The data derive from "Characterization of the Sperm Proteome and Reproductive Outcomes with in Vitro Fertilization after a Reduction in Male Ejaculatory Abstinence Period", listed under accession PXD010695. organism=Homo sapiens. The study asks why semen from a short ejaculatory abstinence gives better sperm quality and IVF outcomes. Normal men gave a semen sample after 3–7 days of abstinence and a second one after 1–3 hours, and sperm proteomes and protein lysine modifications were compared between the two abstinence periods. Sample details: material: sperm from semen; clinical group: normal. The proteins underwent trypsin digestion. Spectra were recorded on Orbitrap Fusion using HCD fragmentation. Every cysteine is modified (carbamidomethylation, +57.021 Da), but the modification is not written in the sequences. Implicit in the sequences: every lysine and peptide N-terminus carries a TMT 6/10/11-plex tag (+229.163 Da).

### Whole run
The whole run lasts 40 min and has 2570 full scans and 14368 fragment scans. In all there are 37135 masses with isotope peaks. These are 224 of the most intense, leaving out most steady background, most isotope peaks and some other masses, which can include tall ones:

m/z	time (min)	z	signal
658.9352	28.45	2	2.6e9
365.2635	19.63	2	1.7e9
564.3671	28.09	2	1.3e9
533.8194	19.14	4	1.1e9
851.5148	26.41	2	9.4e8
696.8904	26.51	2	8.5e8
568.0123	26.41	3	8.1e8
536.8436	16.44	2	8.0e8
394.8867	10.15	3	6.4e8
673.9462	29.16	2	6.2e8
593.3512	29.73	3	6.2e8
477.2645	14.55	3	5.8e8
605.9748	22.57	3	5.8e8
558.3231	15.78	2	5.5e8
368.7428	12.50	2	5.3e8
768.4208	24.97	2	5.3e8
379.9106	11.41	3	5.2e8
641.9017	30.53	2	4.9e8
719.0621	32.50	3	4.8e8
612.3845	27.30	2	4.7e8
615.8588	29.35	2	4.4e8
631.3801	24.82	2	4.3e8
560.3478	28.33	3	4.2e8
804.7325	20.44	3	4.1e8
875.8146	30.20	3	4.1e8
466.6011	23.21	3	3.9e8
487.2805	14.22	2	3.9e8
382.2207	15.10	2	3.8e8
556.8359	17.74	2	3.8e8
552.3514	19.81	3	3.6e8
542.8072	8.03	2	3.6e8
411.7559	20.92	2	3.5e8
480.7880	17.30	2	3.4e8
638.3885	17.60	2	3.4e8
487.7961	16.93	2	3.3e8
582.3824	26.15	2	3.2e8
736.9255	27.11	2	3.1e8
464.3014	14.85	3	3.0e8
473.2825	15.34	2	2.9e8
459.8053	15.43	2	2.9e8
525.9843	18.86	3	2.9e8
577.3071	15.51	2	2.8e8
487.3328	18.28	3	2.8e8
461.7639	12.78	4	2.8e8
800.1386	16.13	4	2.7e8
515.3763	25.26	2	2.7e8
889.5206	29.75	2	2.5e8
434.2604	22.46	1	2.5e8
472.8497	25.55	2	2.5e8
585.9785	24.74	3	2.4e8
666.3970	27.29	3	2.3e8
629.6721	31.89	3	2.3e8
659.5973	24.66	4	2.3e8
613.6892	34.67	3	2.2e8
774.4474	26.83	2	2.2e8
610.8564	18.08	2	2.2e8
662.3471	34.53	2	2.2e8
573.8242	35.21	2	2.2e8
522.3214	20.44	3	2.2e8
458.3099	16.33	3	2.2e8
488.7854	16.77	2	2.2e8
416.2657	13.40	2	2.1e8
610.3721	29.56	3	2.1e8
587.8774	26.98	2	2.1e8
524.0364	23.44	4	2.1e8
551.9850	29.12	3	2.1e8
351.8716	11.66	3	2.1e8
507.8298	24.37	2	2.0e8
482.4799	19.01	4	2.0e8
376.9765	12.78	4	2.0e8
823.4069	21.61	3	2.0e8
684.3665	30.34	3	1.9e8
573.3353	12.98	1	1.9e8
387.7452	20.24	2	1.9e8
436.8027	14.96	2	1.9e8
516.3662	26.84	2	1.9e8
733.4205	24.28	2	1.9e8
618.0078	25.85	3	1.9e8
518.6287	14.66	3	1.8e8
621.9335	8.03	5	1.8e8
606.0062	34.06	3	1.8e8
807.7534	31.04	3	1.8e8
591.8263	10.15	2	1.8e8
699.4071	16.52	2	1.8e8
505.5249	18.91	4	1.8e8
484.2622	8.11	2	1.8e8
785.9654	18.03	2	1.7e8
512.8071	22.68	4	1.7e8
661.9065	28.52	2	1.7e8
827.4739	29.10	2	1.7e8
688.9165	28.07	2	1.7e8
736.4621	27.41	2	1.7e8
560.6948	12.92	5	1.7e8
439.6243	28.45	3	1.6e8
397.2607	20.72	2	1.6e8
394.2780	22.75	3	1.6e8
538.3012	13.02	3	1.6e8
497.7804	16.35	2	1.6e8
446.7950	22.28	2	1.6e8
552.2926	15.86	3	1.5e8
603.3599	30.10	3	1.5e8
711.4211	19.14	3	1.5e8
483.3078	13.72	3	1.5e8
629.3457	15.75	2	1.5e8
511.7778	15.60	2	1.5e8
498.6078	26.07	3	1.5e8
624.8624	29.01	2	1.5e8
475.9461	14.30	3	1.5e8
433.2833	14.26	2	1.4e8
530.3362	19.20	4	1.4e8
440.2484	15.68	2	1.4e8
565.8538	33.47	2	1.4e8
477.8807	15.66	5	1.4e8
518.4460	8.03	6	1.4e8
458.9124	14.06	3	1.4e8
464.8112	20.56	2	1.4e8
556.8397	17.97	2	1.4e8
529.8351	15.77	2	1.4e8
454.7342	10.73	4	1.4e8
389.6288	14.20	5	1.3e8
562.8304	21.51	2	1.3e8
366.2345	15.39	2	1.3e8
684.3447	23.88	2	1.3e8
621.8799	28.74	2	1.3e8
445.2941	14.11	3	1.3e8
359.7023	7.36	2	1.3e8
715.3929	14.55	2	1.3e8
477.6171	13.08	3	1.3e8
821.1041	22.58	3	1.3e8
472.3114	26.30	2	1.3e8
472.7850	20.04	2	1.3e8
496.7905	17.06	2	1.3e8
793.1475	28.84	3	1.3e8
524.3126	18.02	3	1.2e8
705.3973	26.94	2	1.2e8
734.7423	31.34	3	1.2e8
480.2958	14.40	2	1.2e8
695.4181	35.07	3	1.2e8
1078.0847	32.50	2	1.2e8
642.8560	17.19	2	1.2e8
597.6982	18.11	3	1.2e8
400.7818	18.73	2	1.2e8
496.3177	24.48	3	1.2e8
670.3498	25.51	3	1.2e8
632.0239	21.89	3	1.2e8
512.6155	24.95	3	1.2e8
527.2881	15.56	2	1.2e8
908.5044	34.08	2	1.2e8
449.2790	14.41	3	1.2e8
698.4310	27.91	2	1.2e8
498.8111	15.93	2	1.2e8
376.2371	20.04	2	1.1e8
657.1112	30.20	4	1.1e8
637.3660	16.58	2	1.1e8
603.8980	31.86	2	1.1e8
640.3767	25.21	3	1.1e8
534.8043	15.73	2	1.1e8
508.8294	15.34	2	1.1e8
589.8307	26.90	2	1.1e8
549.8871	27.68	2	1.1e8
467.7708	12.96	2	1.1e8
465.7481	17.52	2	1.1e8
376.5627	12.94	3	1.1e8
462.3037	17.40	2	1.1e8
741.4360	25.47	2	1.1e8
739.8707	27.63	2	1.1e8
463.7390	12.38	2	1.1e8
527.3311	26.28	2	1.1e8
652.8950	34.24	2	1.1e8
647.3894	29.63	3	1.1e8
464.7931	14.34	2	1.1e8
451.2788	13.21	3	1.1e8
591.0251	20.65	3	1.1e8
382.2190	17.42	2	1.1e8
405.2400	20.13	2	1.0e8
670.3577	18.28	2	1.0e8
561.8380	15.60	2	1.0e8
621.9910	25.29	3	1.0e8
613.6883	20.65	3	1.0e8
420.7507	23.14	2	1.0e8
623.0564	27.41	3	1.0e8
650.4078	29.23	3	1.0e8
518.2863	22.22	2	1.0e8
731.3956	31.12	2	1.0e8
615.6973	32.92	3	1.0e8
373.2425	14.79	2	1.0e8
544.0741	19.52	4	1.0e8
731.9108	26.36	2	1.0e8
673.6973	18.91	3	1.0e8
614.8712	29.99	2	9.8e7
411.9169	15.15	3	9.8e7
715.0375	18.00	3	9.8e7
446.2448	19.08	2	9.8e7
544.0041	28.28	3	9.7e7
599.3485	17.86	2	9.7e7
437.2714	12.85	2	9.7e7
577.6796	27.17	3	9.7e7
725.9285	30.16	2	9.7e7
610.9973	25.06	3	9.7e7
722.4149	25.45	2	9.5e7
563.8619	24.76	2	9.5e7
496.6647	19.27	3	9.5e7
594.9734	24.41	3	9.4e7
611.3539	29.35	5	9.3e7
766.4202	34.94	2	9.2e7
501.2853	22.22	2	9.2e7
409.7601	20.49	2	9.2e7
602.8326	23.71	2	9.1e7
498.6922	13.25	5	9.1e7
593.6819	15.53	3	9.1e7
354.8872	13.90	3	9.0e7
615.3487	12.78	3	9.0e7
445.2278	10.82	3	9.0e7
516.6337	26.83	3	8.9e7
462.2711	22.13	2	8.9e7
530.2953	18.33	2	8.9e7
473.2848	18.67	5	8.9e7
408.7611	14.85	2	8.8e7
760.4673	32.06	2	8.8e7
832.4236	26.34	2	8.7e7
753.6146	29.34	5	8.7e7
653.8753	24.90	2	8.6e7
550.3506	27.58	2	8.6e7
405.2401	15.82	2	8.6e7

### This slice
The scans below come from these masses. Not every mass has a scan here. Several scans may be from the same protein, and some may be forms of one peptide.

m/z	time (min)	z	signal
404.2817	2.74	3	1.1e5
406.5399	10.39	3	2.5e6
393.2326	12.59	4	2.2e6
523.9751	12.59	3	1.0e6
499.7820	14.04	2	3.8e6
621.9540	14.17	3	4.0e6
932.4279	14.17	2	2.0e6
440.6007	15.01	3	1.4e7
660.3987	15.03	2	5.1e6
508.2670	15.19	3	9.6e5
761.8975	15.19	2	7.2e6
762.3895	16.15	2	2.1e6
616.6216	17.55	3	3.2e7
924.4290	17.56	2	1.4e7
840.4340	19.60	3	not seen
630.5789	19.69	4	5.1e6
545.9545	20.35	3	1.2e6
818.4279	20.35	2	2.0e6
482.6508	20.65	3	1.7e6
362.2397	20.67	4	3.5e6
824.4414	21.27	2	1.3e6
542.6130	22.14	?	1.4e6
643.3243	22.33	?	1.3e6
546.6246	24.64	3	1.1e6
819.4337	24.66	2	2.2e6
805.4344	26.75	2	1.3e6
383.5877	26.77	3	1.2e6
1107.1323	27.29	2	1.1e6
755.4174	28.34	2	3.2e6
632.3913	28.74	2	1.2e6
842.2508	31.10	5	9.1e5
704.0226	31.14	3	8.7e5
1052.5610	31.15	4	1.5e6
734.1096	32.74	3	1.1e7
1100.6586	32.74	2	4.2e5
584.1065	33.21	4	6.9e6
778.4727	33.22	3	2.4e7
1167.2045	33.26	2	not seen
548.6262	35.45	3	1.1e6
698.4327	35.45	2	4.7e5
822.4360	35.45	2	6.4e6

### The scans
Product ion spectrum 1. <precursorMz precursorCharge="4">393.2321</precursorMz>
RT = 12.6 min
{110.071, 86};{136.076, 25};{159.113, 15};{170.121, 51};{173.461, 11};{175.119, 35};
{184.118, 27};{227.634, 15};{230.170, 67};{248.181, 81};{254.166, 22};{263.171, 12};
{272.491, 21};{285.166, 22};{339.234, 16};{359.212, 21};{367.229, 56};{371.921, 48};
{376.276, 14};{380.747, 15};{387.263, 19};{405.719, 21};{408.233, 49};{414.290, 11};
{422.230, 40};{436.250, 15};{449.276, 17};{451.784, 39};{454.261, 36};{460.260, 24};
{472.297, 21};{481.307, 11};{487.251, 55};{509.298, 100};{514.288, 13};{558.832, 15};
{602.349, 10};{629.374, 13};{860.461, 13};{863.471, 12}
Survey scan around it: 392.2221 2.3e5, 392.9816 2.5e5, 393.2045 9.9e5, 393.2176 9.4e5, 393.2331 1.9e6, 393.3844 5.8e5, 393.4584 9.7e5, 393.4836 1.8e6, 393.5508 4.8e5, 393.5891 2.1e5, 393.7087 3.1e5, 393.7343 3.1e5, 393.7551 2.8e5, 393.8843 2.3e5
ID: HSVDELQKR (confidence 99%)
Source protein: Shootin-1 (SHTN1, A0MZ66)
Marked peaks: {"509.298": "y6++", "110.071": "immonium H", "230.170": "intact tag", "367.229": "b1+", "451.784": "y5++", "454.261": "b2+", "175.119": "y1+", "184.118": "b1++", "387.263": "y4++", "339.234": "a1+", "436.250": "b2-H2O+", "558.832": "y7++", "227.634": "b2++", "602.349": "y8++"}

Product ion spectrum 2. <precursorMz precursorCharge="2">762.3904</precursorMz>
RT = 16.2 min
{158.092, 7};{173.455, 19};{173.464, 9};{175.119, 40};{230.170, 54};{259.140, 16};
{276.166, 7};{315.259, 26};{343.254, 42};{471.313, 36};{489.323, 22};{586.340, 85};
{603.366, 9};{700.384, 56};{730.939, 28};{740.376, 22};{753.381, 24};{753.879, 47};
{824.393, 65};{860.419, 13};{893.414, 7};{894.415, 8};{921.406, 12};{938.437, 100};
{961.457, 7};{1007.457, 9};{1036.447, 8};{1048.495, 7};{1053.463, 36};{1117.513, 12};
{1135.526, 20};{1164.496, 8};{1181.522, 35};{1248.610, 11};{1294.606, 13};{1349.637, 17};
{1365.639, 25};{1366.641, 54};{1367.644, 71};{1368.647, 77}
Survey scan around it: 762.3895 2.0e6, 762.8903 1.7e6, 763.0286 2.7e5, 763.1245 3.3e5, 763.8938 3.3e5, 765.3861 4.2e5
ID: LQN(+0.98)NCTSSITR (confidence 99%)
Source protein: Transmembrane protein 120A (TMEM120A, Q9BXJ8)
Marked peaks: {"938.437": "y8+", "586.340": "b3+", "824.393": "y7+", "700.384": "b4+", "230.170": "intact tag", "753.879": "parent-NH3++", "343.254": "b1+", "175.119": "y1+", "471.313": "b2+", "1053.463": "y9+", "1181.522": "y10+", "315.259": "a1+", "753.381": "parent-H2O++", "1135.526": "b8+", "259.140": "y2-NH3+", "860.419": "b5+", "1117.513": "b8-H2O+", "921.406": "y8-NH3+", "1248.610": "b9+", "1164.496": "y10-NH3+", "961.457": "b6+", "1048.495": "b7+", "158.092": "y1-NH3+", "276.166": "y2+"}

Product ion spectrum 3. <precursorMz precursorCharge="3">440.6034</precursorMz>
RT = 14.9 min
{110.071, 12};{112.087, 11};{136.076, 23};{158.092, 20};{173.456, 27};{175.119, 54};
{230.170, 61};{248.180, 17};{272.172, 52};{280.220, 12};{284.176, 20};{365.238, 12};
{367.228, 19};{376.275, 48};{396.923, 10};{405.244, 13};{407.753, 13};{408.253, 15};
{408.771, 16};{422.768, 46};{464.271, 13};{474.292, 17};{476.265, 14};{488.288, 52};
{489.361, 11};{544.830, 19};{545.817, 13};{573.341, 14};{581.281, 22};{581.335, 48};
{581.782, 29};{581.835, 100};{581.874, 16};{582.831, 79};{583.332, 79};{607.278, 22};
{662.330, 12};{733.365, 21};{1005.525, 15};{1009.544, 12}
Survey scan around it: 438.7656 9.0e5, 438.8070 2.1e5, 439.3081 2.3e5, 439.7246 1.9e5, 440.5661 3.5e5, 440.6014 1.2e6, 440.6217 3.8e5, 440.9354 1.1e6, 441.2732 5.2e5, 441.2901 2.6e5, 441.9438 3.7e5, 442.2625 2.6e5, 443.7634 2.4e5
ID: KAGEMLGR (confidence 99%)
Source protein: N-acetyl-D-glucosamine kinase (NAGK, Q9UJ70)
Marked peaks: {"230.170": "intact tag", "175.119": "y1+", "488.288": "b5++", "422.768": "b4++", "733.365": "y7+", "158.092": "y1-NH3+", "544.830": "b6++", "476.265": "y4+", "573.341": "b7++", "662.330": "y6+", "112.087": "immonium R-NH3"}

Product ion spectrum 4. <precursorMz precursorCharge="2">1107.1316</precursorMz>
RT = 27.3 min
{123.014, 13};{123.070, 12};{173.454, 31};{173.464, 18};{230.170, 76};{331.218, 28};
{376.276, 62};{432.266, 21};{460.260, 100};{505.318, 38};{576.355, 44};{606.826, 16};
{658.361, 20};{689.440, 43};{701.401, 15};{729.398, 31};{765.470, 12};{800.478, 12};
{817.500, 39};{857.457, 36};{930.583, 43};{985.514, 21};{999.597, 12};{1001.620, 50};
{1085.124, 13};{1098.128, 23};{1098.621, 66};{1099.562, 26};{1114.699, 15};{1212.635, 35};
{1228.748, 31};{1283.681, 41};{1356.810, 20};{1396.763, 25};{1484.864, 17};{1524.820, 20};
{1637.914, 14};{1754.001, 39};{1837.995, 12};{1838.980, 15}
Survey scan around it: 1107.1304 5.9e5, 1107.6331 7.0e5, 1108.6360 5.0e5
ID: TEPTAQQNLALQLAEK (confidence 99%)
Source protein: Eukaryotic translation initiation factor 3 subunit C-like protein (EIF3CL, B5ME19) (or a close relative)
Marked peaks: {"460.260": "b2+", "230.170": "intact tag", "1098.621": "parent-NH3++", "376.276": "y1+", "1001.620": "y7+", "576.355": "y3+", "930.583": "y6+", "689.440": "y4+", "1283.681": "b10+", "817.500": "y5+", "1754.001": "y14+", "505.318": "y2+", "857.457": "b6+", "1212.635": "b9+", "1228.748": "y9+", "729.398": "b5+", "331.218": "b1+", "1099.562": "b8+", "1396.763": "b11+", "1098.128": "parent-H2O++", "432.266": "a2+", "985.514": "b7+", "1356.810": "y10+", "1524.820": "b12+", "658.361": "b4+", "1484.864": "y11+", "701.401": "a5+", "1114.699": "y8+", "1637.914": "b13+", "800.478": "y5-NH3+", "1837.995": "b15+"}

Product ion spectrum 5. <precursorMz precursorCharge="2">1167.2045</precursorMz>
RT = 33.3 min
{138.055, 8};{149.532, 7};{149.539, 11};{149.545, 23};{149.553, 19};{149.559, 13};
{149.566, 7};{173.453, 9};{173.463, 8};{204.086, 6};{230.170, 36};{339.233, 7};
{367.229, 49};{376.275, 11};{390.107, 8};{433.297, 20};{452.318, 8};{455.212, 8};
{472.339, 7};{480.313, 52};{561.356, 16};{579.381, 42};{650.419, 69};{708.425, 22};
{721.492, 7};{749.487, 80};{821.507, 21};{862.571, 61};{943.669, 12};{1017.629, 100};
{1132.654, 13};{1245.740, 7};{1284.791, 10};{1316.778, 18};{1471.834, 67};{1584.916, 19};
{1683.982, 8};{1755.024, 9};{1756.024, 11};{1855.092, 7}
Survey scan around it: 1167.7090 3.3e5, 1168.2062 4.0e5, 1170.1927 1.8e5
ID: HIVAVLPEIDPVLFQGK (confidence 99%)
Source protein: N-acetyl-D-glucosamine kinase (NAGK, Q9UJ70)
Marked peaks: {"1017.629": "y7+", "749.487": "b5+", "650.419": "b4+", "1471.834": "y11+", "862.571": "b6+", "480.313": "b2+", "367.229": "b1+", "579.381": "b3+", "230.170": "intact tag", "708.425": "y4+", "821.507": "y5+", "433.297": "y2+", "1584.916": "y12+", "1316.778": "b10+", "561.356": "y3+", "1132.654": "y8+", "376.275": "y1+", "1756.024": "y14+ isotope", "1755.024": "y14+", "455.212": "PEID internal", "1683.982": "y13+", "452.318": "a2+", "721.492": "a5+", "1245.740": "y9+", "339.233": "a1+"}

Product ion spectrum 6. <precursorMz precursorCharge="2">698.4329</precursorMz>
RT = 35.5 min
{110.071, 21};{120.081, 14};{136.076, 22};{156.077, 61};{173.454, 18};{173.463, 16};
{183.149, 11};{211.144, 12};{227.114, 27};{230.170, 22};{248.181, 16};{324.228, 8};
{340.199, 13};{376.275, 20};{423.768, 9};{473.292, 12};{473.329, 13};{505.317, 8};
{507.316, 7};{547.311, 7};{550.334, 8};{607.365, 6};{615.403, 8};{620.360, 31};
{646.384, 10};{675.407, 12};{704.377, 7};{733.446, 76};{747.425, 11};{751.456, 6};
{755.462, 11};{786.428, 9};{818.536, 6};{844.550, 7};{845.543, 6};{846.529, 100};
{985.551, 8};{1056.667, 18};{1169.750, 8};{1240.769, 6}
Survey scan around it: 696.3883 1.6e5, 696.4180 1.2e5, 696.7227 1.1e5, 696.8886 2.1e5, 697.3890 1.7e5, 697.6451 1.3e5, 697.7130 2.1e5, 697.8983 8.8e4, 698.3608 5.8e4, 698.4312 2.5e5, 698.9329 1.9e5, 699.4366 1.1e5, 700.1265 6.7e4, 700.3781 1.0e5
ID: TAAFLLPILAH (confidence 99%)
Source protein: Probable ATP-dependent RNA helicase DDX4 (DDX4, Q9NQI0)
Marked peaks: {"846.529": "b6+", "733.446": "b5+", "156.077": "y1+", "620.360": "b4+", "227.114": "y2+", "230.170": "intact tag", "110.071": "immonium H", "1056.667": "b8+", "120.081": "immonium F", "340.199": "y3+", "211.144": "LP internal", "473.292": "b3+", "183.149": "LP-CO internal", "550.334": "y5+", "1169.750": "b9+", "324.228": "LLP internal", "818.536": "a6+"}

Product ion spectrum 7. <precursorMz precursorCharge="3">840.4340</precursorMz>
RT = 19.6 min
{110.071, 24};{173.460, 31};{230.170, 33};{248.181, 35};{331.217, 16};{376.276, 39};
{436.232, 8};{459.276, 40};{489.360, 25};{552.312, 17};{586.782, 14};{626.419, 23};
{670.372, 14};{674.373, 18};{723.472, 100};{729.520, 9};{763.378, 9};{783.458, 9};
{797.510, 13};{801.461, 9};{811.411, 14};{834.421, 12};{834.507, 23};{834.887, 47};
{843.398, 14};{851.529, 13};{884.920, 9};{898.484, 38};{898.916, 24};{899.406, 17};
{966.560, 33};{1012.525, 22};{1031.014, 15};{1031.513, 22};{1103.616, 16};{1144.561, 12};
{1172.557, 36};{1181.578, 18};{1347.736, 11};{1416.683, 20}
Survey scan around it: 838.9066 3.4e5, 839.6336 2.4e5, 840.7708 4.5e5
ID: TQPNLDNCPFHDQPHLK (confidence 99%)
Source protein: Cystatin-C (CST3, P01034)
Marked peaks: {"723.472": "y4+", "834.887": "b12++", "459.276": "b2+", "376.276": "y1+", "898.484": "b6+", "1172.557": "b8+", "966.560": "y6+", "230.170": "intact tag", "489.360": "y2+", "898.916": "b13++", "110.071": "immonium H", "626.419": "y3+", "834.507": "y5-NH3+", "1012.525": "b7+", "1031.513": "y15++ isotope", "1416.683": "b10+", "674.373": "y9++", "552.312": "y7++", "331.217": "b1+", "1103.616": "y7+", "1031.014": "y15++", "670.372": "b4+", "811.411": "y11++", "851.529": "y5+", "1144.561": "a8+", "1347.736": "y9+", "783.458": "b5+"}

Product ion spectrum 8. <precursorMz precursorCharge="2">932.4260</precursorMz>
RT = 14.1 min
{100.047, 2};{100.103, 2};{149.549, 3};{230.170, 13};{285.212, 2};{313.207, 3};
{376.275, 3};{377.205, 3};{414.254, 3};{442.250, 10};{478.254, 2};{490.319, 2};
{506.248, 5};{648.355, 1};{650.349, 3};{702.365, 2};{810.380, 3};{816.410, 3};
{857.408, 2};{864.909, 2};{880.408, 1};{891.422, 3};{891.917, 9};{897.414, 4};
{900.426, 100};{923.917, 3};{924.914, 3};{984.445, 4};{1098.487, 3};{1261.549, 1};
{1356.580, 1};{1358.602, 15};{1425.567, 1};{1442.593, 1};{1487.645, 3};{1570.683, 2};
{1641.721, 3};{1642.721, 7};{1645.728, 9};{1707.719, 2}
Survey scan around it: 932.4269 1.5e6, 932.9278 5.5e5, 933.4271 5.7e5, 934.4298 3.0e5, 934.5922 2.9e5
ID: M(+15.99)EPYNSSCCNK (confidence 99%)
Source protein: Sperm microtubule inner protein 6 (SPMIP6, Q8NCR6)
Marked peaks: {"900.426": "parent-CH4SO++", "1358.602": "y9+", "230.170": "intact tag", "442.250": "b2-CH4SO+", "506.248": "b2+", "897.414": "y5+", "984.445": "y6+", "1098.487": "y7+", "376.275": "y1+", "1487.645": "y10+", "810.380": "y4+", "923.917": "parent-NH3++", "377.205": "b1+", "650.349": "y3+", "816.410": "b5-CH4SO+", "490.319": "y2+", "702.365": "b4-CH4SO+", "478.254": "a2+", "1261.549": "y8+", "880.408": "b5+"}

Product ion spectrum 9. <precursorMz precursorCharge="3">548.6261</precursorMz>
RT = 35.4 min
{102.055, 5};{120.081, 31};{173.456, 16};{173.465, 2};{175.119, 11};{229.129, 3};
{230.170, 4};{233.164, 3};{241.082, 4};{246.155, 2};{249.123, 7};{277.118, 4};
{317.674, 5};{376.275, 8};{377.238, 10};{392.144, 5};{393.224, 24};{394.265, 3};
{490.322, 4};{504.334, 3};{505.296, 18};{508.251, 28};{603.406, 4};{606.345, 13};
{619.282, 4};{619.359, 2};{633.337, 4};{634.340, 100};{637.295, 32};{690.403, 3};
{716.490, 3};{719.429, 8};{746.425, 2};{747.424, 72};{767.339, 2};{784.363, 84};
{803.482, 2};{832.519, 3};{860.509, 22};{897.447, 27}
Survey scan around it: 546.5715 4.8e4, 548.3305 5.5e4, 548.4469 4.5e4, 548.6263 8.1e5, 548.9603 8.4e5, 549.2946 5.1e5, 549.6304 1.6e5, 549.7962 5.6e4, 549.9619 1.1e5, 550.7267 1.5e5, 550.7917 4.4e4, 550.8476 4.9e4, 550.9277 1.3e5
ID: FQELIFEDFAR (confidence 99%)
Source protein: Protein Niban 2 (NIBAN2, Q96TA1)
Marked peaks: {"634.340": "b3+", "784.363": "y6+", "747.424": "b4+", "637.295": "y5+", "120.081": "immonium F", "508.251": "y4+", "897.447": "y7+", "393.224": "y3+", "860.509": "b5+", "505.296": "b2+", "606.345": "a3+", "175.119": "y1+", "377.238": "b1+", "719.429": "a4+", "249.123": "FE-CO internal", "102.055": "immonium E", "392.144": "FED internal", "230.170": "intact tag", "277.118": "FE internal", "619.282": "y5-H2O+", "229.129": "y2-NH3+", "246.155": "y2+", "767.339": "y6-NH3+"}

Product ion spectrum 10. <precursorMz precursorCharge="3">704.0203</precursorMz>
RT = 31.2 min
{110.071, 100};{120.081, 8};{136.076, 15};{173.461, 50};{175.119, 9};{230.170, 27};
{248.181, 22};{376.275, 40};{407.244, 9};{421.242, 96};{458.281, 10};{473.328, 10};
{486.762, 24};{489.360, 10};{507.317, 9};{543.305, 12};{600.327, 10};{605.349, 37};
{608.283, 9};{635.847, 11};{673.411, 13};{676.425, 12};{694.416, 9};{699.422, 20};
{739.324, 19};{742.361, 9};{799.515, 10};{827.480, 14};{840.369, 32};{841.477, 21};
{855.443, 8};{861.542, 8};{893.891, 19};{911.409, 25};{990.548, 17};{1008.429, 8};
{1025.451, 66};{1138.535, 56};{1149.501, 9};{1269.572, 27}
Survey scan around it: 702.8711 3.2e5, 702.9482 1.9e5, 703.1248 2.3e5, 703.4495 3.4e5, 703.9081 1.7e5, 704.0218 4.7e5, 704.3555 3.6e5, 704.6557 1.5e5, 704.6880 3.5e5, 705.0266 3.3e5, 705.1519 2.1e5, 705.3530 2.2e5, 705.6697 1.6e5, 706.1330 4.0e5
ID: VEFVHMLNATMCATTR (confidence 99%)
Source protein: Serine--tRNA ligase, cytoplasmic (SARS1, P49591)
Marked peaks: {"110.071": "immonium H", "421.242": "b5++", "1025.451": "y9+", "1138.535": "y10+", "605.349": "b3+", "840.369": "y7+", "1269.572": "y11+", "230.170": "intact tag", "911.409": "y8+", "486.762": "b6++", "841.477": "b5+", "739.324": "y6+", "543.305": "b7++", "635.847": "b9++", "600.327": "b8++", "458.281": "b2+", "608.283": "y5+", "175.119": "y1+", "120.081": "immonium F", "1008.429": "y9-NH3+"}

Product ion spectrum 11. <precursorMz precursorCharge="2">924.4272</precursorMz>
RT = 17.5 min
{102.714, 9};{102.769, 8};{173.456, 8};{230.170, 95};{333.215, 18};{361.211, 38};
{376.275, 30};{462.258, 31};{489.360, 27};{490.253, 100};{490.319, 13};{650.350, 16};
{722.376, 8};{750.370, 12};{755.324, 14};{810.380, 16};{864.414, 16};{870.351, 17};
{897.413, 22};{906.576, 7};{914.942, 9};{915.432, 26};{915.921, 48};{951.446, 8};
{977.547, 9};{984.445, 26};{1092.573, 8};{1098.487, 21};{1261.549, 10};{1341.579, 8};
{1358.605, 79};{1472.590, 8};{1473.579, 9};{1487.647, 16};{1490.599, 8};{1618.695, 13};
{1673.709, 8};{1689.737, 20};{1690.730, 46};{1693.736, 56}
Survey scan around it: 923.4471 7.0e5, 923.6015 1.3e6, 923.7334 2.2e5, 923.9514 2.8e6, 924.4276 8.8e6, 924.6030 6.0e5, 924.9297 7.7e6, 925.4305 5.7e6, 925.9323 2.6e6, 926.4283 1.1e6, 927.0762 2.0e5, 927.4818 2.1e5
Against scan 8, the neutral mass is about 16.00 Da lighter. Recurring here: that scan's y3+, y4+, y5+, y6+, y7+, y8+, y9+ and y10+. Moved by the same mass: that scan's b1+ to 361.211, b2+ to 490.253, b5+ to 864.414.
ID: MEPYNSSCCNK (confidence 99%)
Source protein: Sperm microtubule inner protein 6 (SPMIP6, Q8NCR6)
Marked peaks: {"490.253": "b2+", "230.170": "intact tag", "1358.605": "y9+", "915.921": "parent-NH3++", "361.211": "b1+", "462.258": "a2+", "376.275": "y1+", "915.432": "parent-H2O++", "984.445": "y6+", "897.413": "y5+", "1098.487": "y7+", "333.215": "a1+", "1487.647": "y10+", "810.380": "y4+", "864.414": "b5+", "650.350": "y3+", "490.319": "y2+", "750.370": "b4+", "1261.549": "y8+", "1341.579": "y9-NH3+", "722.376": "a4+", "1472.590": "b10+", "951.446": "b6+"}

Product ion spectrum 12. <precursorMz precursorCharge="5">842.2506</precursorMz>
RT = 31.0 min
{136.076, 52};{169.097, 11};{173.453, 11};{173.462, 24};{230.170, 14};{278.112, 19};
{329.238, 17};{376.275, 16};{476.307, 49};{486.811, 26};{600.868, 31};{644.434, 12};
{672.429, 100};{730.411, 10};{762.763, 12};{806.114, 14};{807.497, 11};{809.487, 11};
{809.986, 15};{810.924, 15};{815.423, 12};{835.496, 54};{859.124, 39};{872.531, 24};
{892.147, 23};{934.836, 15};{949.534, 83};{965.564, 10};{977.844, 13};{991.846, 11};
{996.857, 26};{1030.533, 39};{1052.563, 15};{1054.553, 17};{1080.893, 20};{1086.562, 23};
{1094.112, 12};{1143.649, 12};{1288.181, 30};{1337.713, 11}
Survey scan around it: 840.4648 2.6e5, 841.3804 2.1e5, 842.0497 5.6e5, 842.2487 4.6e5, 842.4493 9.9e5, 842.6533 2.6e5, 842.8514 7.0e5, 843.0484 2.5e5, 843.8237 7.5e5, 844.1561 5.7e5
ID: VFPVYNPATGEQVCEVQEADKADIDKAVQAAR isolated at M+1 (confidence 90%)
Source protein: Retinal dehydrogenase 2 (ALDH1A2, O94788)
Marked peaks: {"672.429": "b4+", "949.534": "b6+", "835.496": "b5+", "136.076": "immonium Y", "476.307": "b2+", "1030.533": "y24+++", "859.124": "y19+++", "600.868": "y9++", "1288.181": "y19++", "486.811": "y7++", "996.857": "y23+++", "872.531": "y12++", "1086.562": "y26+++", "892.147": "y20+++", "278.112": "YN internal", "329.238": "b1+", "934.836": "y21+++", "230.170": "intact tag", "977.844": "y22+++", "1143.649": "y17++", "762.763": "y17+++", "644.434": "a4+", "1094.112": "y16++", "169.097": "PA internal", "807.497": "a5+", "1337.713": "y20++", "965.564": "y14++"}

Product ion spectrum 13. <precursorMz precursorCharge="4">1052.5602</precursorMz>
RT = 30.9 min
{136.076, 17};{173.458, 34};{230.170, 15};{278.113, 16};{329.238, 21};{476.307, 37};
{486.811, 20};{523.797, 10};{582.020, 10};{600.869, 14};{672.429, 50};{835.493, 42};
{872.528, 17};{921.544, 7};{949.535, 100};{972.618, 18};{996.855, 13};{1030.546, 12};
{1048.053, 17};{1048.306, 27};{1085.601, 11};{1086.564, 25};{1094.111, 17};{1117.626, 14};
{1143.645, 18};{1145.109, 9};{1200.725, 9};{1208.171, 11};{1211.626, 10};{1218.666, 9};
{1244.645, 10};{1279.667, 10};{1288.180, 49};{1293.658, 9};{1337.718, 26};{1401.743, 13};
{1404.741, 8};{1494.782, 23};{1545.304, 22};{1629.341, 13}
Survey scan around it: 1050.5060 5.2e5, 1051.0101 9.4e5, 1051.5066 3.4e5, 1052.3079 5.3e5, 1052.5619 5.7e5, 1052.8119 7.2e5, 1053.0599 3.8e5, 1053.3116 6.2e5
ID: VFPVYNPATGEQVCEVQEADKADIDKAVQAAR isolated at M+1 (confidence 99%)
Source protein: Retinal dehydrogenase 2 (ALDH1A2, O94788)
Marked peaks: {"949.535": "b6+", "672.429": "b4+", "1288.180": "y19++", "835.493": "b5+", "476.307": "b2+", "1048.306": "parent-NH3++++ isotope", "1337.718": "y20++", "1086.564": "y26+++", "1494.782": "y23++", "1545.304": "y24++", "329.238": "b1+", "486.811": "y7++", "1143.645": "y17++", "972.618": "y7+", "136.076": "immonium Y", "1094.111": "y16++", "872.528": "y12++", "1048.053": "parent-NH3++++", "278.113": "YN internal", "230.170": "intact tag", "1117.626": "b8+", "600.869": "y9++", "996.855": "y23+++", "1629.341": "y26++", "1401.743": "y21++", "1030.546": "y24+++", "1208.171": "y18++", "1085.601": "y16-NH3++", "582.020": "y12+++", "1279.667": "y19-NH3++", "1200.725": "y9+", "1218.666": "b9+", "1404.741": "b11+", "921.544": "a6+"}

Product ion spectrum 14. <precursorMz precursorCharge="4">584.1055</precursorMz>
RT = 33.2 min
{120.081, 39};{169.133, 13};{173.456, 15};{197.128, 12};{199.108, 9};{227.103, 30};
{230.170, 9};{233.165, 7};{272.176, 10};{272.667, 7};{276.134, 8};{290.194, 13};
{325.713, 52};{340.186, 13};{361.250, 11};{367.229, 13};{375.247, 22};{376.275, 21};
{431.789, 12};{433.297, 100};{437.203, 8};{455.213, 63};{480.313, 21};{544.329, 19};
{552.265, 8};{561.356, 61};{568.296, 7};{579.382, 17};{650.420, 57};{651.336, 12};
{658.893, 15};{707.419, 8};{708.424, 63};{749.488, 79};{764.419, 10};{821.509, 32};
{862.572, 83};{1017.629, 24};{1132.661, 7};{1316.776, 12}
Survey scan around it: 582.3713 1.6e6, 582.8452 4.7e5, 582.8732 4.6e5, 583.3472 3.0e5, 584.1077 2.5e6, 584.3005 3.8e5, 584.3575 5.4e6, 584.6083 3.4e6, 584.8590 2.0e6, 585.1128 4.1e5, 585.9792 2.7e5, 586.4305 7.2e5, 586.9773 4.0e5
The same neutral mass as scan 5, at another charge and at about the same time. Recurring here: that scan's b10+, y1+, y2+, y3+, y4+, y5+, y7+ and y8+.
ID: HIVAVLPEIDPVLFQGK (confidence 99%)
Source protein: N-acetyl-D-glucosamine kinase (NAGK, Q9UJ70)
Marked peaks: {"433.297": "y2+", "862.572": "b6+", "749.488": "b5+", "708.424": "y4+", "455.213": "PEID internal", "561.356": "y3+", "650.420": "b4+", "325.713": "b4++", "120.081": "immonium F", "821.509": "y5+", "227.103": "PE internal", "1017.629": "y7+", "375.247": "b5++", "480.313": "b2+", "376.275": "y1+", "544.329": "y3-NH3+", "579.382": "b3+", "658.893": "b10++", "367.229": "b1+", "340.186": "LPE internal", "290.194": "b3++", "169.133": "PV-CO internal", "197.128": "PV internal", "651.336": "PEIDPV internal", "1316.776": "b10+", "431.789": "b6++", "230.170": "intact tag", "199.108": "PE-CO internal", "276.134": "FQ internal", "552.265": "PEIDP internal", "707.419": "b11++", "1132.661": "y8+", "272.667": "y3-NH3++"}

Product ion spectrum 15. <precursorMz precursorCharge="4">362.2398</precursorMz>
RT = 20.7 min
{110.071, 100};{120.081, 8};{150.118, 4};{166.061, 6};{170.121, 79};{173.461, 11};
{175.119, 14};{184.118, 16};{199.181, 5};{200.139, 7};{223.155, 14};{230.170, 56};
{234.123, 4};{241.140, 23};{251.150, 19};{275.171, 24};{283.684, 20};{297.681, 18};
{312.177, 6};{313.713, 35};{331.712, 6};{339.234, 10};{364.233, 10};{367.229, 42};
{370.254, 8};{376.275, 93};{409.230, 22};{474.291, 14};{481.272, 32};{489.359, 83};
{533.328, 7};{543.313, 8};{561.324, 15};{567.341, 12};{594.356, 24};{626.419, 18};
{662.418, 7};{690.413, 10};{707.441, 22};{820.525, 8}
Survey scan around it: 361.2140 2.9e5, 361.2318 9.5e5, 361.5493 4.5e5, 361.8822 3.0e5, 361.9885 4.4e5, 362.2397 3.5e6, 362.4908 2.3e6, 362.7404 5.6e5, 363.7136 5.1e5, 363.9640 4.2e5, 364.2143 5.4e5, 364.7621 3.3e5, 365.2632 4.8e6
ID: HNLLLHLK (confidence 99%)
Source protein: Endoribonuclease LACTB2 (LACTB2, Q53H82)
Marked peaks: {"110.071": "immonium H", "376.275": "y1+", "489.359": "y2+", "230.170": "intact tag", "367.229": "b1+", "313.713": "y3++", "481.272": "b2+", "594.356": "b3+", "241.140": "b2++", "707.441": "b4+", "251.150": "LH internal", "297.681": "b3++", "626.419": "y3+", "184.118": "b1++", "223.155": "LH-CO internal", "690.413": "b4-NH3+", "339.234": "a1+", "364.233": "LLH internal", "820.525": "b5+", "370.254": "y4++"}

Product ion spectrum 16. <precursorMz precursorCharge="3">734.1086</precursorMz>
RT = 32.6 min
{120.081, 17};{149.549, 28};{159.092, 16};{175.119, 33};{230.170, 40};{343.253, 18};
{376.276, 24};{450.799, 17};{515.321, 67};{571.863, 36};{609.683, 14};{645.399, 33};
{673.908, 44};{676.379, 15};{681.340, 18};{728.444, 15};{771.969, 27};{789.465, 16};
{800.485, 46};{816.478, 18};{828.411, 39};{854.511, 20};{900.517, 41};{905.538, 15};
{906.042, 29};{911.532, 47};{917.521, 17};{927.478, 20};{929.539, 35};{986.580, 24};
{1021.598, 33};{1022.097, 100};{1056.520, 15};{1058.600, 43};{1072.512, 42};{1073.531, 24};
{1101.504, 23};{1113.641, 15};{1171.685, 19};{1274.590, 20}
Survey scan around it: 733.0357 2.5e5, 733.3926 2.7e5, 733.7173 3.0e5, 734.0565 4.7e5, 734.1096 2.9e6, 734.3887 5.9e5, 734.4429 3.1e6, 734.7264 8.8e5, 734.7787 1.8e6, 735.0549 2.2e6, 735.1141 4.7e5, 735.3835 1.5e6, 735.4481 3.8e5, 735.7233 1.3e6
ID: IAKEEIFGPVQEILR (confidence 99%)
Source protein: Retinal dehydrogenase 2 (ALDH1A2, O94788)
Marked peaks: {"515.321": "b5++", "911.532": "y8+", "673.908": "b8++", "1058.600": "y9+", "900.517": "b12++", "230.170": "intact tag", "571.863": "b6++", "929.539": "y14++", "645.399": "b7++", "175.119": "y1+", "771.969": "b10++", "854.511": "y7+", "1171.685": "y10+", "343.253": "b1+", "120.081": "immonium F", "450.799": "b4++"}

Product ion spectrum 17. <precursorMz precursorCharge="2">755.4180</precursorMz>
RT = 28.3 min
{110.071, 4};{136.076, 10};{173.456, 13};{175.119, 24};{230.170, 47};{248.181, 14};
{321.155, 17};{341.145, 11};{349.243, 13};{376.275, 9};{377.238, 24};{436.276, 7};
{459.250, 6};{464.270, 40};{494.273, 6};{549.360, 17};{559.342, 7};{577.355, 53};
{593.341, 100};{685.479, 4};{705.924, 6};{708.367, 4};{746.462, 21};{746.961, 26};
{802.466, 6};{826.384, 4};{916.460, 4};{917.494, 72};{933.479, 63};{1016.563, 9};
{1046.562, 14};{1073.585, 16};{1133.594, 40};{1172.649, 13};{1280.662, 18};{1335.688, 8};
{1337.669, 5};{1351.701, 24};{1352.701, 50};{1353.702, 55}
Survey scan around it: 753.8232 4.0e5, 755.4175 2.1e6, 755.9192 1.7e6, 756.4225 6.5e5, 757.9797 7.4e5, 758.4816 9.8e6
ID: FSLPQDVGVYR (confidence 99%)
Source protein: Uncharacterized protein SPEM3 (SPEM3, A0A1B0GUW6)
Marked peaks: {"593.341": "y5+", "917.494": "b6+", "933.479": "y8+", "577.355": "b3+", "230.170": "intact tag", "464.270": "b2+", "1133.594": "y10+", "175.119": "y1+", "377.238": "b1+", "321.155": "y2-NH3+", "549.360": "a3+", "1073.585": "b8+", "1046.562": "y9+", "349.243": "a1+", "1172.649": "b9+", "341.145": "PQD internal", "136.076": "immonium Y", "1016.563": "b7+", "559.342": "b3-H2O+", "436.276": "a2+", "494.273": "y4+", "802.466": "b5+", "916.460": "y8-NH3+", "708.367": "y6+"}

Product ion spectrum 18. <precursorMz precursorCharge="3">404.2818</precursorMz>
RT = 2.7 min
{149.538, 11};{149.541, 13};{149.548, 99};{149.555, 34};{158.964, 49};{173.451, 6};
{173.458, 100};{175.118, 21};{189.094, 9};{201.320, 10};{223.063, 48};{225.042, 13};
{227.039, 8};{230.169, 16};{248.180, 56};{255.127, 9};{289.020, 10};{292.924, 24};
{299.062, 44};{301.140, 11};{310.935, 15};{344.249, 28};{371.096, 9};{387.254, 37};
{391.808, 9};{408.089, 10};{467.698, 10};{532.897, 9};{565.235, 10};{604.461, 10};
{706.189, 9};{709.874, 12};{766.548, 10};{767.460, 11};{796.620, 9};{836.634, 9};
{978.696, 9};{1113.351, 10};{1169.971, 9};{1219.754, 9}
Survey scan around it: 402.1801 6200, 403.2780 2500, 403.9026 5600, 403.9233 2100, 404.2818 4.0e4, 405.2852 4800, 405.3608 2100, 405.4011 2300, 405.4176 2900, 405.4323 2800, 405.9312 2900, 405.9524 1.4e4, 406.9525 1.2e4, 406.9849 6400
ID: no reliable match

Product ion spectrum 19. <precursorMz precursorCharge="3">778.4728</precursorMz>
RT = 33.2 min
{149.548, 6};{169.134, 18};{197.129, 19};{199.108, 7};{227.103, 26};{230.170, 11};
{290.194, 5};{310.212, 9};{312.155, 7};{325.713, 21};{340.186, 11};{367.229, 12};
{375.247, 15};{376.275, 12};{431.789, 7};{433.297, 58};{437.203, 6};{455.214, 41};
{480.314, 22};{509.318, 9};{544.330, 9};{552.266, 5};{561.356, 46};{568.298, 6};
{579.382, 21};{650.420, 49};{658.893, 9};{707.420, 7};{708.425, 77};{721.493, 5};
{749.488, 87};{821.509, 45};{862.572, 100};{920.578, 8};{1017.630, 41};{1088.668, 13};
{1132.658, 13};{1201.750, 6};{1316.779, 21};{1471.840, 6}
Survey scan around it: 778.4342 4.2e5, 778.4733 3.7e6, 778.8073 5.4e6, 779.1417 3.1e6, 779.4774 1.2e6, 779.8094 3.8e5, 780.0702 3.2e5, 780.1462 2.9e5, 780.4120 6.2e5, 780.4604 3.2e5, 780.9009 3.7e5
The same neutral mass as scan 5, at another charge and at about the same time. The peaks in common include scan 5's y1+, y2+, y3+, y4+, y5+, y7+, y8+ and y11+.
ID: HIVAVLPEIDPVLFQGK (confidence 99%)
Source protein: N-acetyl-D-glucosamine kinase (NAGK, Q9UJ70)
Marked peaks: {"862.572": "b6+", "749.488": "b5+", "708.425": "y4+", "433.297": "y2+", "650.420": "b4+", "561.356": "y3+", "821.509": "y5+", "455.214": "PEID internal", "1017.630": "y7+", "227.103": "PE internal", "480.314": "b2+", "579.382": "b3+", "1316.779": "b10+", "325.713": "b4++", "197.129": "PV internal", "169.134": "PV-CO internal", "375.247": "b5++", "1088.668": "b8+", "1132.658": "y8+", "376.275": "y1+", "367.229": "b1+", "340.186": "LPE internal", "230.170": "intact tag", "310.212": "VLP internal", "544.330": "y3-NH3+", "509.318": "y7++", "658.893": "b10++", "920.578": "y6+", "312.155": "DPV internal", "199.108": "PE-CO internal", "431.789": "b6++", "707.420": "b11++", "1201.750": "b9+", "1471.840": "y11+", "290.194": "b3++", "721.493": "a5+", "552.266": "PEIDP internal"}

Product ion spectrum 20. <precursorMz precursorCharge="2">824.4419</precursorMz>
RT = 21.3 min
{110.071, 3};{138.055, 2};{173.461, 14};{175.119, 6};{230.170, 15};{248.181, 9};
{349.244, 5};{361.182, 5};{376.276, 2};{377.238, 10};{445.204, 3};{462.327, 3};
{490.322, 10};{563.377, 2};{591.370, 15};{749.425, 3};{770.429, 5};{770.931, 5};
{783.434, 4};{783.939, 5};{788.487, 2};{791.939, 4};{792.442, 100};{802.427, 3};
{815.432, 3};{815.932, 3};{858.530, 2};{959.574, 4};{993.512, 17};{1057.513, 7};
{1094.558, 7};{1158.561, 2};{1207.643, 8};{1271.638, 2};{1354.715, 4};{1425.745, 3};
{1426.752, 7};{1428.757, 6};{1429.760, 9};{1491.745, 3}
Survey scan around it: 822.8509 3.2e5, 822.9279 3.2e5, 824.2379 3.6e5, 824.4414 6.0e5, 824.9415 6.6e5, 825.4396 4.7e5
ID: FLTPGLTHTM(+15.99)ER (confidence 99%)
Source protein: Sperm microtubule inner protein 6 (SPMIP6, Q8NCR6)
Marked peaks: {"792.442": "parent-CH4SO++", "993.512": "y9-CH4SO+", "230.170": "intact tag", "591.370": "b3+", "490.322": "b2+", "377.238": "b1+", "1207.643": "y11-CH4SO+", "1094.558": "y10-CH4SO+", "1057.513": "y9+", "175.119": "y1+", "349.244": "a1+", "959.574": "b7+", "815.932": "parent-NH3++", "110.071": "immonium H", "815.432": "parent-H2O++", "462.327": "a2+", "858.530": "b6+", "1271.638": "y11+", "563.377": "a3+", "1158.561": "y10+"}

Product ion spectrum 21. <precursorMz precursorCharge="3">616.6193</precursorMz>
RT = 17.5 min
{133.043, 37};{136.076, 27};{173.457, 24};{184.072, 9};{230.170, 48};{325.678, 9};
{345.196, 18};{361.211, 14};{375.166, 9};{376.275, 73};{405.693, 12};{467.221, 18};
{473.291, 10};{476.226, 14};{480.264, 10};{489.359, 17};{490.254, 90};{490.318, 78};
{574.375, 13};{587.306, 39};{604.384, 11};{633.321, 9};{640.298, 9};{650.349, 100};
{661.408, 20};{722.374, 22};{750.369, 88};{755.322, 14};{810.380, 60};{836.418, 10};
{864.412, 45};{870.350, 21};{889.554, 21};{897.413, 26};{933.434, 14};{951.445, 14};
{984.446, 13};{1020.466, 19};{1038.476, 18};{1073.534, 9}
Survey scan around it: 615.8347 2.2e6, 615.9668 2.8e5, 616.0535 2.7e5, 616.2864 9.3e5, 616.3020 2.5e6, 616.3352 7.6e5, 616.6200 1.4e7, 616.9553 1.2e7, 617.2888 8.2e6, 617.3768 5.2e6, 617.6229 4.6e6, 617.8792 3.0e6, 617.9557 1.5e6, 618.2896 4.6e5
The same neutral mass as scan 11, at another charge and at about the same time. Shared peaks include that scan's b5+, b6+, y1+, y2+, y3+, y4+, y5+ and y6+.
ID: MEPYNSSCCNK (confidence 99%)
Source protein: Sperm microtubule inner protein 6 (SPMIP6, Q8NCR6)
Marked peaks: {"650.349": "y3+", "490.254": "b2+", "750.369": "b4+", "490.318": "y2+", "376.275": "y1+", "810.380": "y4+", "230.170": "intact tag", "864.412": "b5+", "587.306": "b3+", "133.043": "immonium C(cam)", "136.076": "immonium Y", "897.413": "y5+", "722.374": "a4+", "1020.466": "b7-H2O+", "1038.476": "b7+", "951.445": "b6+", "361.211": "b1+", "933.434": "b6-H2O+", "984.446": "y6+", "405.693": "y4++", "473.291": "y2-NH3+", "836.418": "a5+", "633.321": "y3-NH3+", "325.678": "y3++", "375.166": "PYN internal"}

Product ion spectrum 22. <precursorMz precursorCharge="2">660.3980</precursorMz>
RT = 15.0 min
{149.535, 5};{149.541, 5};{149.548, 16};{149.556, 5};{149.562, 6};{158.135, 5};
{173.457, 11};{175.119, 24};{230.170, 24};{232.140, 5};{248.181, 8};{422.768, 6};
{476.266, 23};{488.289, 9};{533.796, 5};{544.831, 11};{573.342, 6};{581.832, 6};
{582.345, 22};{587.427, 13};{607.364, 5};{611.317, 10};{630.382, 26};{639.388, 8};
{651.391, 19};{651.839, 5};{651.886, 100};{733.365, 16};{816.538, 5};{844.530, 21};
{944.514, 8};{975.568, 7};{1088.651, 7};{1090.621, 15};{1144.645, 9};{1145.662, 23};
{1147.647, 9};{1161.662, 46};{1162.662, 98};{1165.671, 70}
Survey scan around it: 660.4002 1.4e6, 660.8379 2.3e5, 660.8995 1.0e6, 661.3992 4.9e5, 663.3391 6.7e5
Same neutral mass as scan 3, at another charge and at about the same time. Shared peaks include scan 3's b4++, b5++, b6++, b7++, y1+, y4+ and y7+.
ID: KAGEMLGR (confidence 99%)
Source protein: N-acetyl-D-glucosamine kinase (NAGK, Q9UJ70)
Marked peaks: {"651.886": "parent-NH3++", "175.119": "y1+", "230.170": "intact tag", "476.266": "y4+", "844.530": "b4+", "651.391": "parent-H2O++", "733.365": "y7+", "587.427": "b1+", "544.831": "b6++", "488.289": "b5++", "975.568": "b5+", "1088.651": "b6+", "573.342": "b7++", "422.768": "b4++", "232.140": "y2+", "816.538": "a4+"}

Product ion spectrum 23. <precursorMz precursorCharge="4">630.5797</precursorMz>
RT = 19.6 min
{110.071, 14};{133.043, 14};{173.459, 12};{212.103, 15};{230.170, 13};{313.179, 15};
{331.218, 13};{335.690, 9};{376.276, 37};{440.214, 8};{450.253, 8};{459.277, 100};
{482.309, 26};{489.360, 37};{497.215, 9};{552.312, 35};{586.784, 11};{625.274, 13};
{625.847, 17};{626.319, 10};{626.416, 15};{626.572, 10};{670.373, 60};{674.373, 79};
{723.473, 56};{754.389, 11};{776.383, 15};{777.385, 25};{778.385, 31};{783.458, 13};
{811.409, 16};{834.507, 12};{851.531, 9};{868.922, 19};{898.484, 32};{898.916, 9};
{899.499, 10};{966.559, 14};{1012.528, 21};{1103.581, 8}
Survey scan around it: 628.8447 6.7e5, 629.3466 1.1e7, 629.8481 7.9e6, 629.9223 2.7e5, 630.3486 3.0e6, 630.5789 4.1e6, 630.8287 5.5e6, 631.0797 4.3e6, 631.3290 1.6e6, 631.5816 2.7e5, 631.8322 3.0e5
The same neutral mass as scan 7, at another charge and at about the same time. Recurring here: scan 7's y2+, y3+, y4+, y5+, y6+, y7++, y9++ and y11++.
ID: TQPNLDNCPFHDQPHLK (confidence 99%)
Source protein: Cystatin-C (CST3, P01034)
Marked peaks: {"459.277": "b2+", "674.373": "y9++", "670.373": "b4+", "723.473": "y4+", "489.360": "y2+", "376.276": "y1+", "552.312": "y7++", "898.484": "b6+", "1012.528": "b7+", "868.922": "y12++", "625.847": "y8++", "811.409": "y11++", "212.103": "PN internal", "626.416": "y3+", "966.559": "y6+", "110.071": "immonium H", "133.043": "immonium C(cam)", "230.170": "intact tag", "331.218": "b1+", "783.458": "b5+", "625.274": "PFHDQ internal", "834.507": "y5-NH3+", "754.389": "y10++", "626.572": "parent-NH3++++ isotope", "626.319": "parent-NH3++++", "497.215": "PFHD internal", "851.531": "y5+", "898.916": "b13++", "440.214": "PNLD internal"}

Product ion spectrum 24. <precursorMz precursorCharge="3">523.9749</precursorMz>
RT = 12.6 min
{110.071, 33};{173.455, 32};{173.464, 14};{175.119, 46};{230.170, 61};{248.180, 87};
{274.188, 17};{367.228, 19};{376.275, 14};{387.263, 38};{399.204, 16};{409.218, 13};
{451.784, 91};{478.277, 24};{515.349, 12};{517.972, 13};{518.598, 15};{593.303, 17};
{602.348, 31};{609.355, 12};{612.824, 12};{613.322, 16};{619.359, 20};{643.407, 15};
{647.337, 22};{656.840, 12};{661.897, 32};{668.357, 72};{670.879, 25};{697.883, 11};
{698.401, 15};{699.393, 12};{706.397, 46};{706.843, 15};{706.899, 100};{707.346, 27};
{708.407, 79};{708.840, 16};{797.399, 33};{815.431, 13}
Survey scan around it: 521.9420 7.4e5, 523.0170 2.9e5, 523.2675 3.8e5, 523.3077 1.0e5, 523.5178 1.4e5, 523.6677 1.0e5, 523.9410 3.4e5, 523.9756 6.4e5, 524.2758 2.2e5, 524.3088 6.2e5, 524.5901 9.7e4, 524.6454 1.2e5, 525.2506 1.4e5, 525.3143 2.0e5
The same neutral mass as scan 1, at another charge and at about the same time. Recurring here: scan 1's b1+, y1+, y4++, y5++ and y8++.
ID: HSVDELQKR (confidence 95%)
Source protein: Shootin-1 (SHTN1, A0MZ66)
Marked peaks: {"451.784": "y5++", "668.357": "b4+", "230.170": "intact tag", "175.119": "y1+", "387.263": "y4++", "110.071": "immonium H", "797.399": "b5+", "602.348": "y8++", "367.228": "b1+", "399.204": "b5++", "698.401": "b8++", "643.407": "y3-NH3+", "517.972": "parent-H2O+++", "515.349": "y2-NH3+"}

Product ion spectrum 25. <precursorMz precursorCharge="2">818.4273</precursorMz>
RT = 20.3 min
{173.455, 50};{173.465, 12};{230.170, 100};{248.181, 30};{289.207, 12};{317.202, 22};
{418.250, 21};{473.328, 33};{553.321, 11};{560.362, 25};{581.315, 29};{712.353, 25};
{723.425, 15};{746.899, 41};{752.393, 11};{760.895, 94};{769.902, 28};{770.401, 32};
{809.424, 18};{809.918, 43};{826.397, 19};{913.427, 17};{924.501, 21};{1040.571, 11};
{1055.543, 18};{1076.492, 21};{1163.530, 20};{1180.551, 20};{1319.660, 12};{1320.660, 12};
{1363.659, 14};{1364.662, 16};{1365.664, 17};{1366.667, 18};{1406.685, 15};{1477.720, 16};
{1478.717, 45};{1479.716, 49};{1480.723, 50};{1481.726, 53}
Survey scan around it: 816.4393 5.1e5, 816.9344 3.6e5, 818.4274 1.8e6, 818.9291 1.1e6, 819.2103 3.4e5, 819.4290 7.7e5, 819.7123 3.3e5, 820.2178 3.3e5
ID: STYMNSYSKP (confidence 99%)
Source protein: Cilia- and flagella-associated protein 68 (CFAP68, Q9H5F2)
Marked peaks: {"230.170": "intact tag", "760.895": "b9++", "809.918": "parent-NH3++", "473.328": "y2+", "581.315": "b3+", "560.362": "y3+", "712.353": "b4+", "317.202": "b1+", "1076.492": "b7+", "418.250": "b2+", "924.501": "y6+", "1163.530": "b8+", "826.397": "b5+", "1055.543": "y7+", "809.424": "parent-H2O++", "913.427": "b6+", "723.425": "y4+", "289.207": "a1+", "1320.660": "y9+ isotope", "1319.660": "y9+", "553.321": "a3+"}

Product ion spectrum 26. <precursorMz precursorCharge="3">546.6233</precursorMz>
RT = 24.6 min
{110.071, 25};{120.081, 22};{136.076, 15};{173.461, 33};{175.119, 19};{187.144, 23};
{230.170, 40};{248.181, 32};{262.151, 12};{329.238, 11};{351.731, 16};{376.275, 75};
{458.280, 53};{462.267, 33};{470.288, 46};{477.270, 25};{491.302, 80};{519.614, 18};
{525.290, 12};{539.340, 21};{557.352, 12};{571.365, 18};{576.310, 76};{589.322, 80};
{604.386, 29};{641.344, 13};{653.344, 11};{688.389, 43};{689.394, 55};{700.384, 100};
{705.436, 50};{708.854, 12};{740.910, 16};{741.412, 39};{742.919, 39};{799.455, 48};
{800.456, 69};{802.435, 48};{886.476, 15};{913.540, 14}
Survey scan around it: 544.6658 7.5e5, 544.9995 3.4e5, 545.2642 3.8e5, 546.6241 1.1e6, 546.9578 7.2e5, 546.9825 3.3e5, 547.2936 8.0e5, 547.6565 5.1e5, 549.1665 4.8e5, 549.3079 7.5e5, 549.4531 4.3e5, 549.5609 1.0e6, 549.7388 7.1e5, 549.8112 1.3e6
ID: EVMVNM(+15.99)LNSLSR (confidence 99%)
Source protein: Sperm microtubule inner protein 6 (SPMIP6, Q8NCR6)
Marked peaks: {"589.322": "b3+", "576.310": "y5+", "689.394": "y6+", "458.280": "b2+", "802.435": "b5+", "688.389": "b4+", "230.170": "intact tag", "462.267": "y4+", "175.119": "y1+", "886.476": "y8-CH4SO+", "525.290": "parent-CH4SO+++", "262.151": "y2+"}

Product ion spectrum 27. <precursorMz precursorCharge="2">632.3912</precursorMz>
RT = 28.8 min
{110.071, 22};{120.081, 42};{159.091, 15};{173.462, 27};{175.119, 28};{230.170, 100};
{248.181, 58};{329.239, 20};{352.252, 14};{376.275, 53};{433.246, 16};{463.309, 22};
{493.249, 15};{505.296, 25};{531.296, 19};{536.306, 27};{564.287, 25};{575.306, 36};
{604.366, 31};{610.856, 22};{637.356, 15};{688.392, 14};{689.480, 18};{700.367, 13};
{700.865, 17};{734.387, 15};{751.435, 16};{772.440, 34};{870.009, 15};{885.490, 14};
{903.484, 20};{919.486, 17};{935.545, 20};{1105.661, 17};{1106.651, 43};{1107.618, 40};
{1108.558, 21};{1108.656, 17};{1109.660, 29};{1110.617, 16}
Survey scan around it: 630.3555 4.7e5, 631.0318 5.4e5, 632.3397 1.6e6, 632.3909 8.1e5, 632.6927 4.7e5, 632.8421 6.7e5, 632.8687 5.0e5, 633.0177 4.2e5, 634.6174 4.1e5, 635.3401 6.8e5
ID: VMN(+0.98)LISK (confidence 99%)
Source protein: Hsc70-interacting protein (ST13, P50502) (or a close relative)
Marked peaks: {"230.170": "intact tag", "376.275": "y1+", "575.306": "b3+", "463.309": "y2+", "329.239": "b1+", "935.545": "y6+", "689.480": "y4+", "688.392": "b4+"}

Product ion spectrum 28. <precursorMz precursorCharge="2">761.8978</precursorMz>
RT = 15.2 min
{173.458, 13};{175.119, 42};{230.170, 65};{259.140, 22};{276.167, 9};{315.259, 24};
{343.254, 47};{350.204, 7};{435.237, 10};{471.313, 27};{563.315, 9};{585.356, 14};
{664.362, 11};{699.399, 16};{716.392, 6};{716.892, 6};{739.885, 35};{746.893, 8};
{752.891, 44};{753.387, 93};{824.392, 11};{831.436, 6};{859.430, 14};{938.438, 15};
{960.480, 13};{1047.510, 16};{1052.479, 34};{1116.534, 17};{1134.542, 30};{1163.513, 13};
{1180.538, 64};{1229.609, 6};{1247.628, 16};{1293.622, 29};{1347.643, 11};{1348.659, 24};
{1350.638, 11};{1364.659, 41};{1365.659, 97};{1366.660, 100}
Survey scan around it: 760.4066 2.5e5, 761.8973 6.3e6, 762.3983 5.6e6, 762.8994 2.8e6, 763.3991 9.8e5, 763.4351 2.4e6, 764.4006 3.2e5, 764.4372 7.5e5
Compared with scan 2, the neutral mass is about 0.99 Da lighter. Recurring here: scan 2's b1+, b2+, y1+, y2+, y7+ and y8+. Moved by the same mass: scan 2's b3+ to 585.356, b4+ to 699.399, b5+ to 859.430, b6+ to 960.480, b7+ to 1047.510.
ID: LQNNCTSSITR (confidence 99%)
Source protein: Transmembrane protein 120A (TMEM120A, Q9BXJ8)
Marked peaks: {"753.387": "parent-NH3++", "230.170": "intact tag", "1180.538": "y10+", "343.254": "b1+", "752.891": "parent-H2O++", "175.119": "y1+", "1052.479": "y9+", "1134.542": "b8+", "471.313": "b2+", "315.259": "a1+", "259.140": "y2-NH3+", "1116.534": "b8-H2O+", "1247.628": "b9+", "699.399": "b4+", "1047.510": "b7+", "938.438": "y8+", "859.430": "b5+", "585.356": "b3+", "1163.513": "y10-NH3+", "960.480": "b6+", "664.362": "y6+", "824.392": "y7+", "563.315": "y5+", "276.167": "y2+", "831.436": "a5+", "1229.609": "b9-H2O+"}

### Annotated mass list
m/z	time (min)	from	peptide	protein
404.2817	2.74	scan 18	unknown	-
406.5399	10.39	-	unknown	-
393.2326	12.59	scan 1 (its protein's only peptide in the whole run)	HSVDELQKR	SHTN1 (rests on one peptide)
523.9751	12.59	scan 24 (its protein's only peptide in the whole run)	HSVDELQKR	SHTN1 (rests on one peptide)
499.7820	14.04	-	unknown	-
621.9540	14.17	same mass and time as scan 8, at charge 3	M(+15.99)EPYNSSCCNK	SPMIP6
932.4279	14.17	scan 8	M(+15.99)EPYNSSCCNK	SPMIP6
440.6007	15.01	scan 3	KAGEMLGR	NAGK
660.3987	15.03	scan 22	KAGEMLGR	NAGK
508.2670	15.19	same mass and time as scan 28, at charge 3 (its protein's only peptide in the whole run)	LQNNCTSSITR	TMEM120A (rests on one peptide)
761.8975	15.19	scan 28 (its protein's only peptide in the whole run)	LQNNCTSSITR	TMEM120A (rests on one peptide)
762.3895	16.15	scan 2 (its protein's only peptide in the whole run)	LQN(+0.98)NCTSSITR	TMEM120A (rests on one peptide)
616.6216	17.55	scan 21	MEPYNSSCCNK	SPMIP6
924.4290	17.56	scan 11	MEPYNSSCCNK	SPMIP6
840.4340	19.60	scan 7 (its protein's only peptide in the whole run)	TQPNLDNCPFHDQPHLK	CST3 (rests on one peptide)
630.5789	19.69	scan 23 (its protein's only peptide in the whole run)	TQPNLDNCPFHDQPHLK	CST3 (rests on one peptide)
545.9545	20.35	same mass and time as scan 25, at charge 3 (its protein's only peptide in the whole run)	STYMNSYSKP	CFAP68 (rests on one peptide)
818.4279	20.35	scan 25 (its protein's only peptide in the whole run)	STYMNSYSKP	CFAP68 (rests on one peptide)
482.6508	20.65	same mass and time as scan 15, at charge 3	HNLLLHLK	LACTB2
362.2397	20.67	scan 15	HNLLLHLK	LACTB2
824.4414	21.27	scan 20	FLTPGLTHTM(+15.99)ER	SPMIP6
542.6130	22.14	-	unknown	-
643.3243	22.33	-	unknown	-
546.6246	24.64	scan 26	EVMVNM(+15.99)LNSLSR	SPMIP6
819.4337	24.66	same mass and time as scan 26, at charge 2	EVMVNM(+15.99)LNSLSR	SPMIP6
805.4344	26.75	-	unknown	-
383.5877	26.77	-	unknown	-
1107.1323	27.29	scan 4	TEPTAQQNLALQLAEK	EIF3CL (or a close relative)
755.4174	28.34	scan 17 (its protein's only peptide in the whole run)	FSLPQDVGVYR	SPEM3 (rests on one peptide)
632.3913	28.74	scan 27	VMN(+0.98)LISK	ST13 (or a close relative)
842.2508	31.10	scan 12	VFPVYNPATGEQVCEVQEADKADIDKAVQAAR isolated at M+1	ALDH1A2
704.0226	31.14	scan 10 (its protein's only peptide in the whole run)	VEFVHMLNATMCATTR	SARS1 (rests on one peptide)
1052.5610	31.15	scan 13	VFPVYNPATGEQVCEVQEADKADIDKAVQAAR isolated at M+1	ALDH1A2
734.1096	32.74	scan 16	IAKEEIFGPVQEILR	ALDH1A2
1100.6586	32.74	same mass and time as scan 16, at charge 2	IAKEEIFGPVQEILR	ALDH1A2
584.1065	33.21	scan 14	HIVAVLPEIDPVLFQGK	NAGK
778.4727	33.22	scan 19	HIVAVLPEIDPVLFQGK	NAGK
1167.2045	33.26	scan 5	HIVAVLPEIDPVLFQGK	NAGK
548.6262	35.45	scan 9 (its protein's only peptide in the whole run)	FQELIFEDFAR	NIBAN2 (rests on one peptide)
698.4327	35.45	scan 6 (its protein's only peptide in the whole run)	TAAFLLPILAH	DDX4 (rests on one peptide)
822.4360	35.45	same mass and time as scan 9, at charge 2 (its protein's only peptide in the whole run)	FQELIFEDFAR	NIBAN2 (rests on one peptide)

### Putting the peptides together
- Scans 3, 5, 14, 19 and 22: 2 peptides of N-acetyl-D-glucosamine kinase (NAGK, Q9UJ70). These scans cover residues 237-261 of its 344 residues.
- Scans 8, 11, 20, 21 and 26: 3 peptides of Sperm microtubule inner protein 6 (SPMIP6, Q8NCR6). These scans cover residues 42-53, 112-122 and 160-171 of its 262 residues.
- Scans 12, 13 and 16: 2 peptides of Retinal dehydrogenase 2 (ALDH1A2, O94788). These scans cover residues 54-85 and 413-427 of its 518 residues.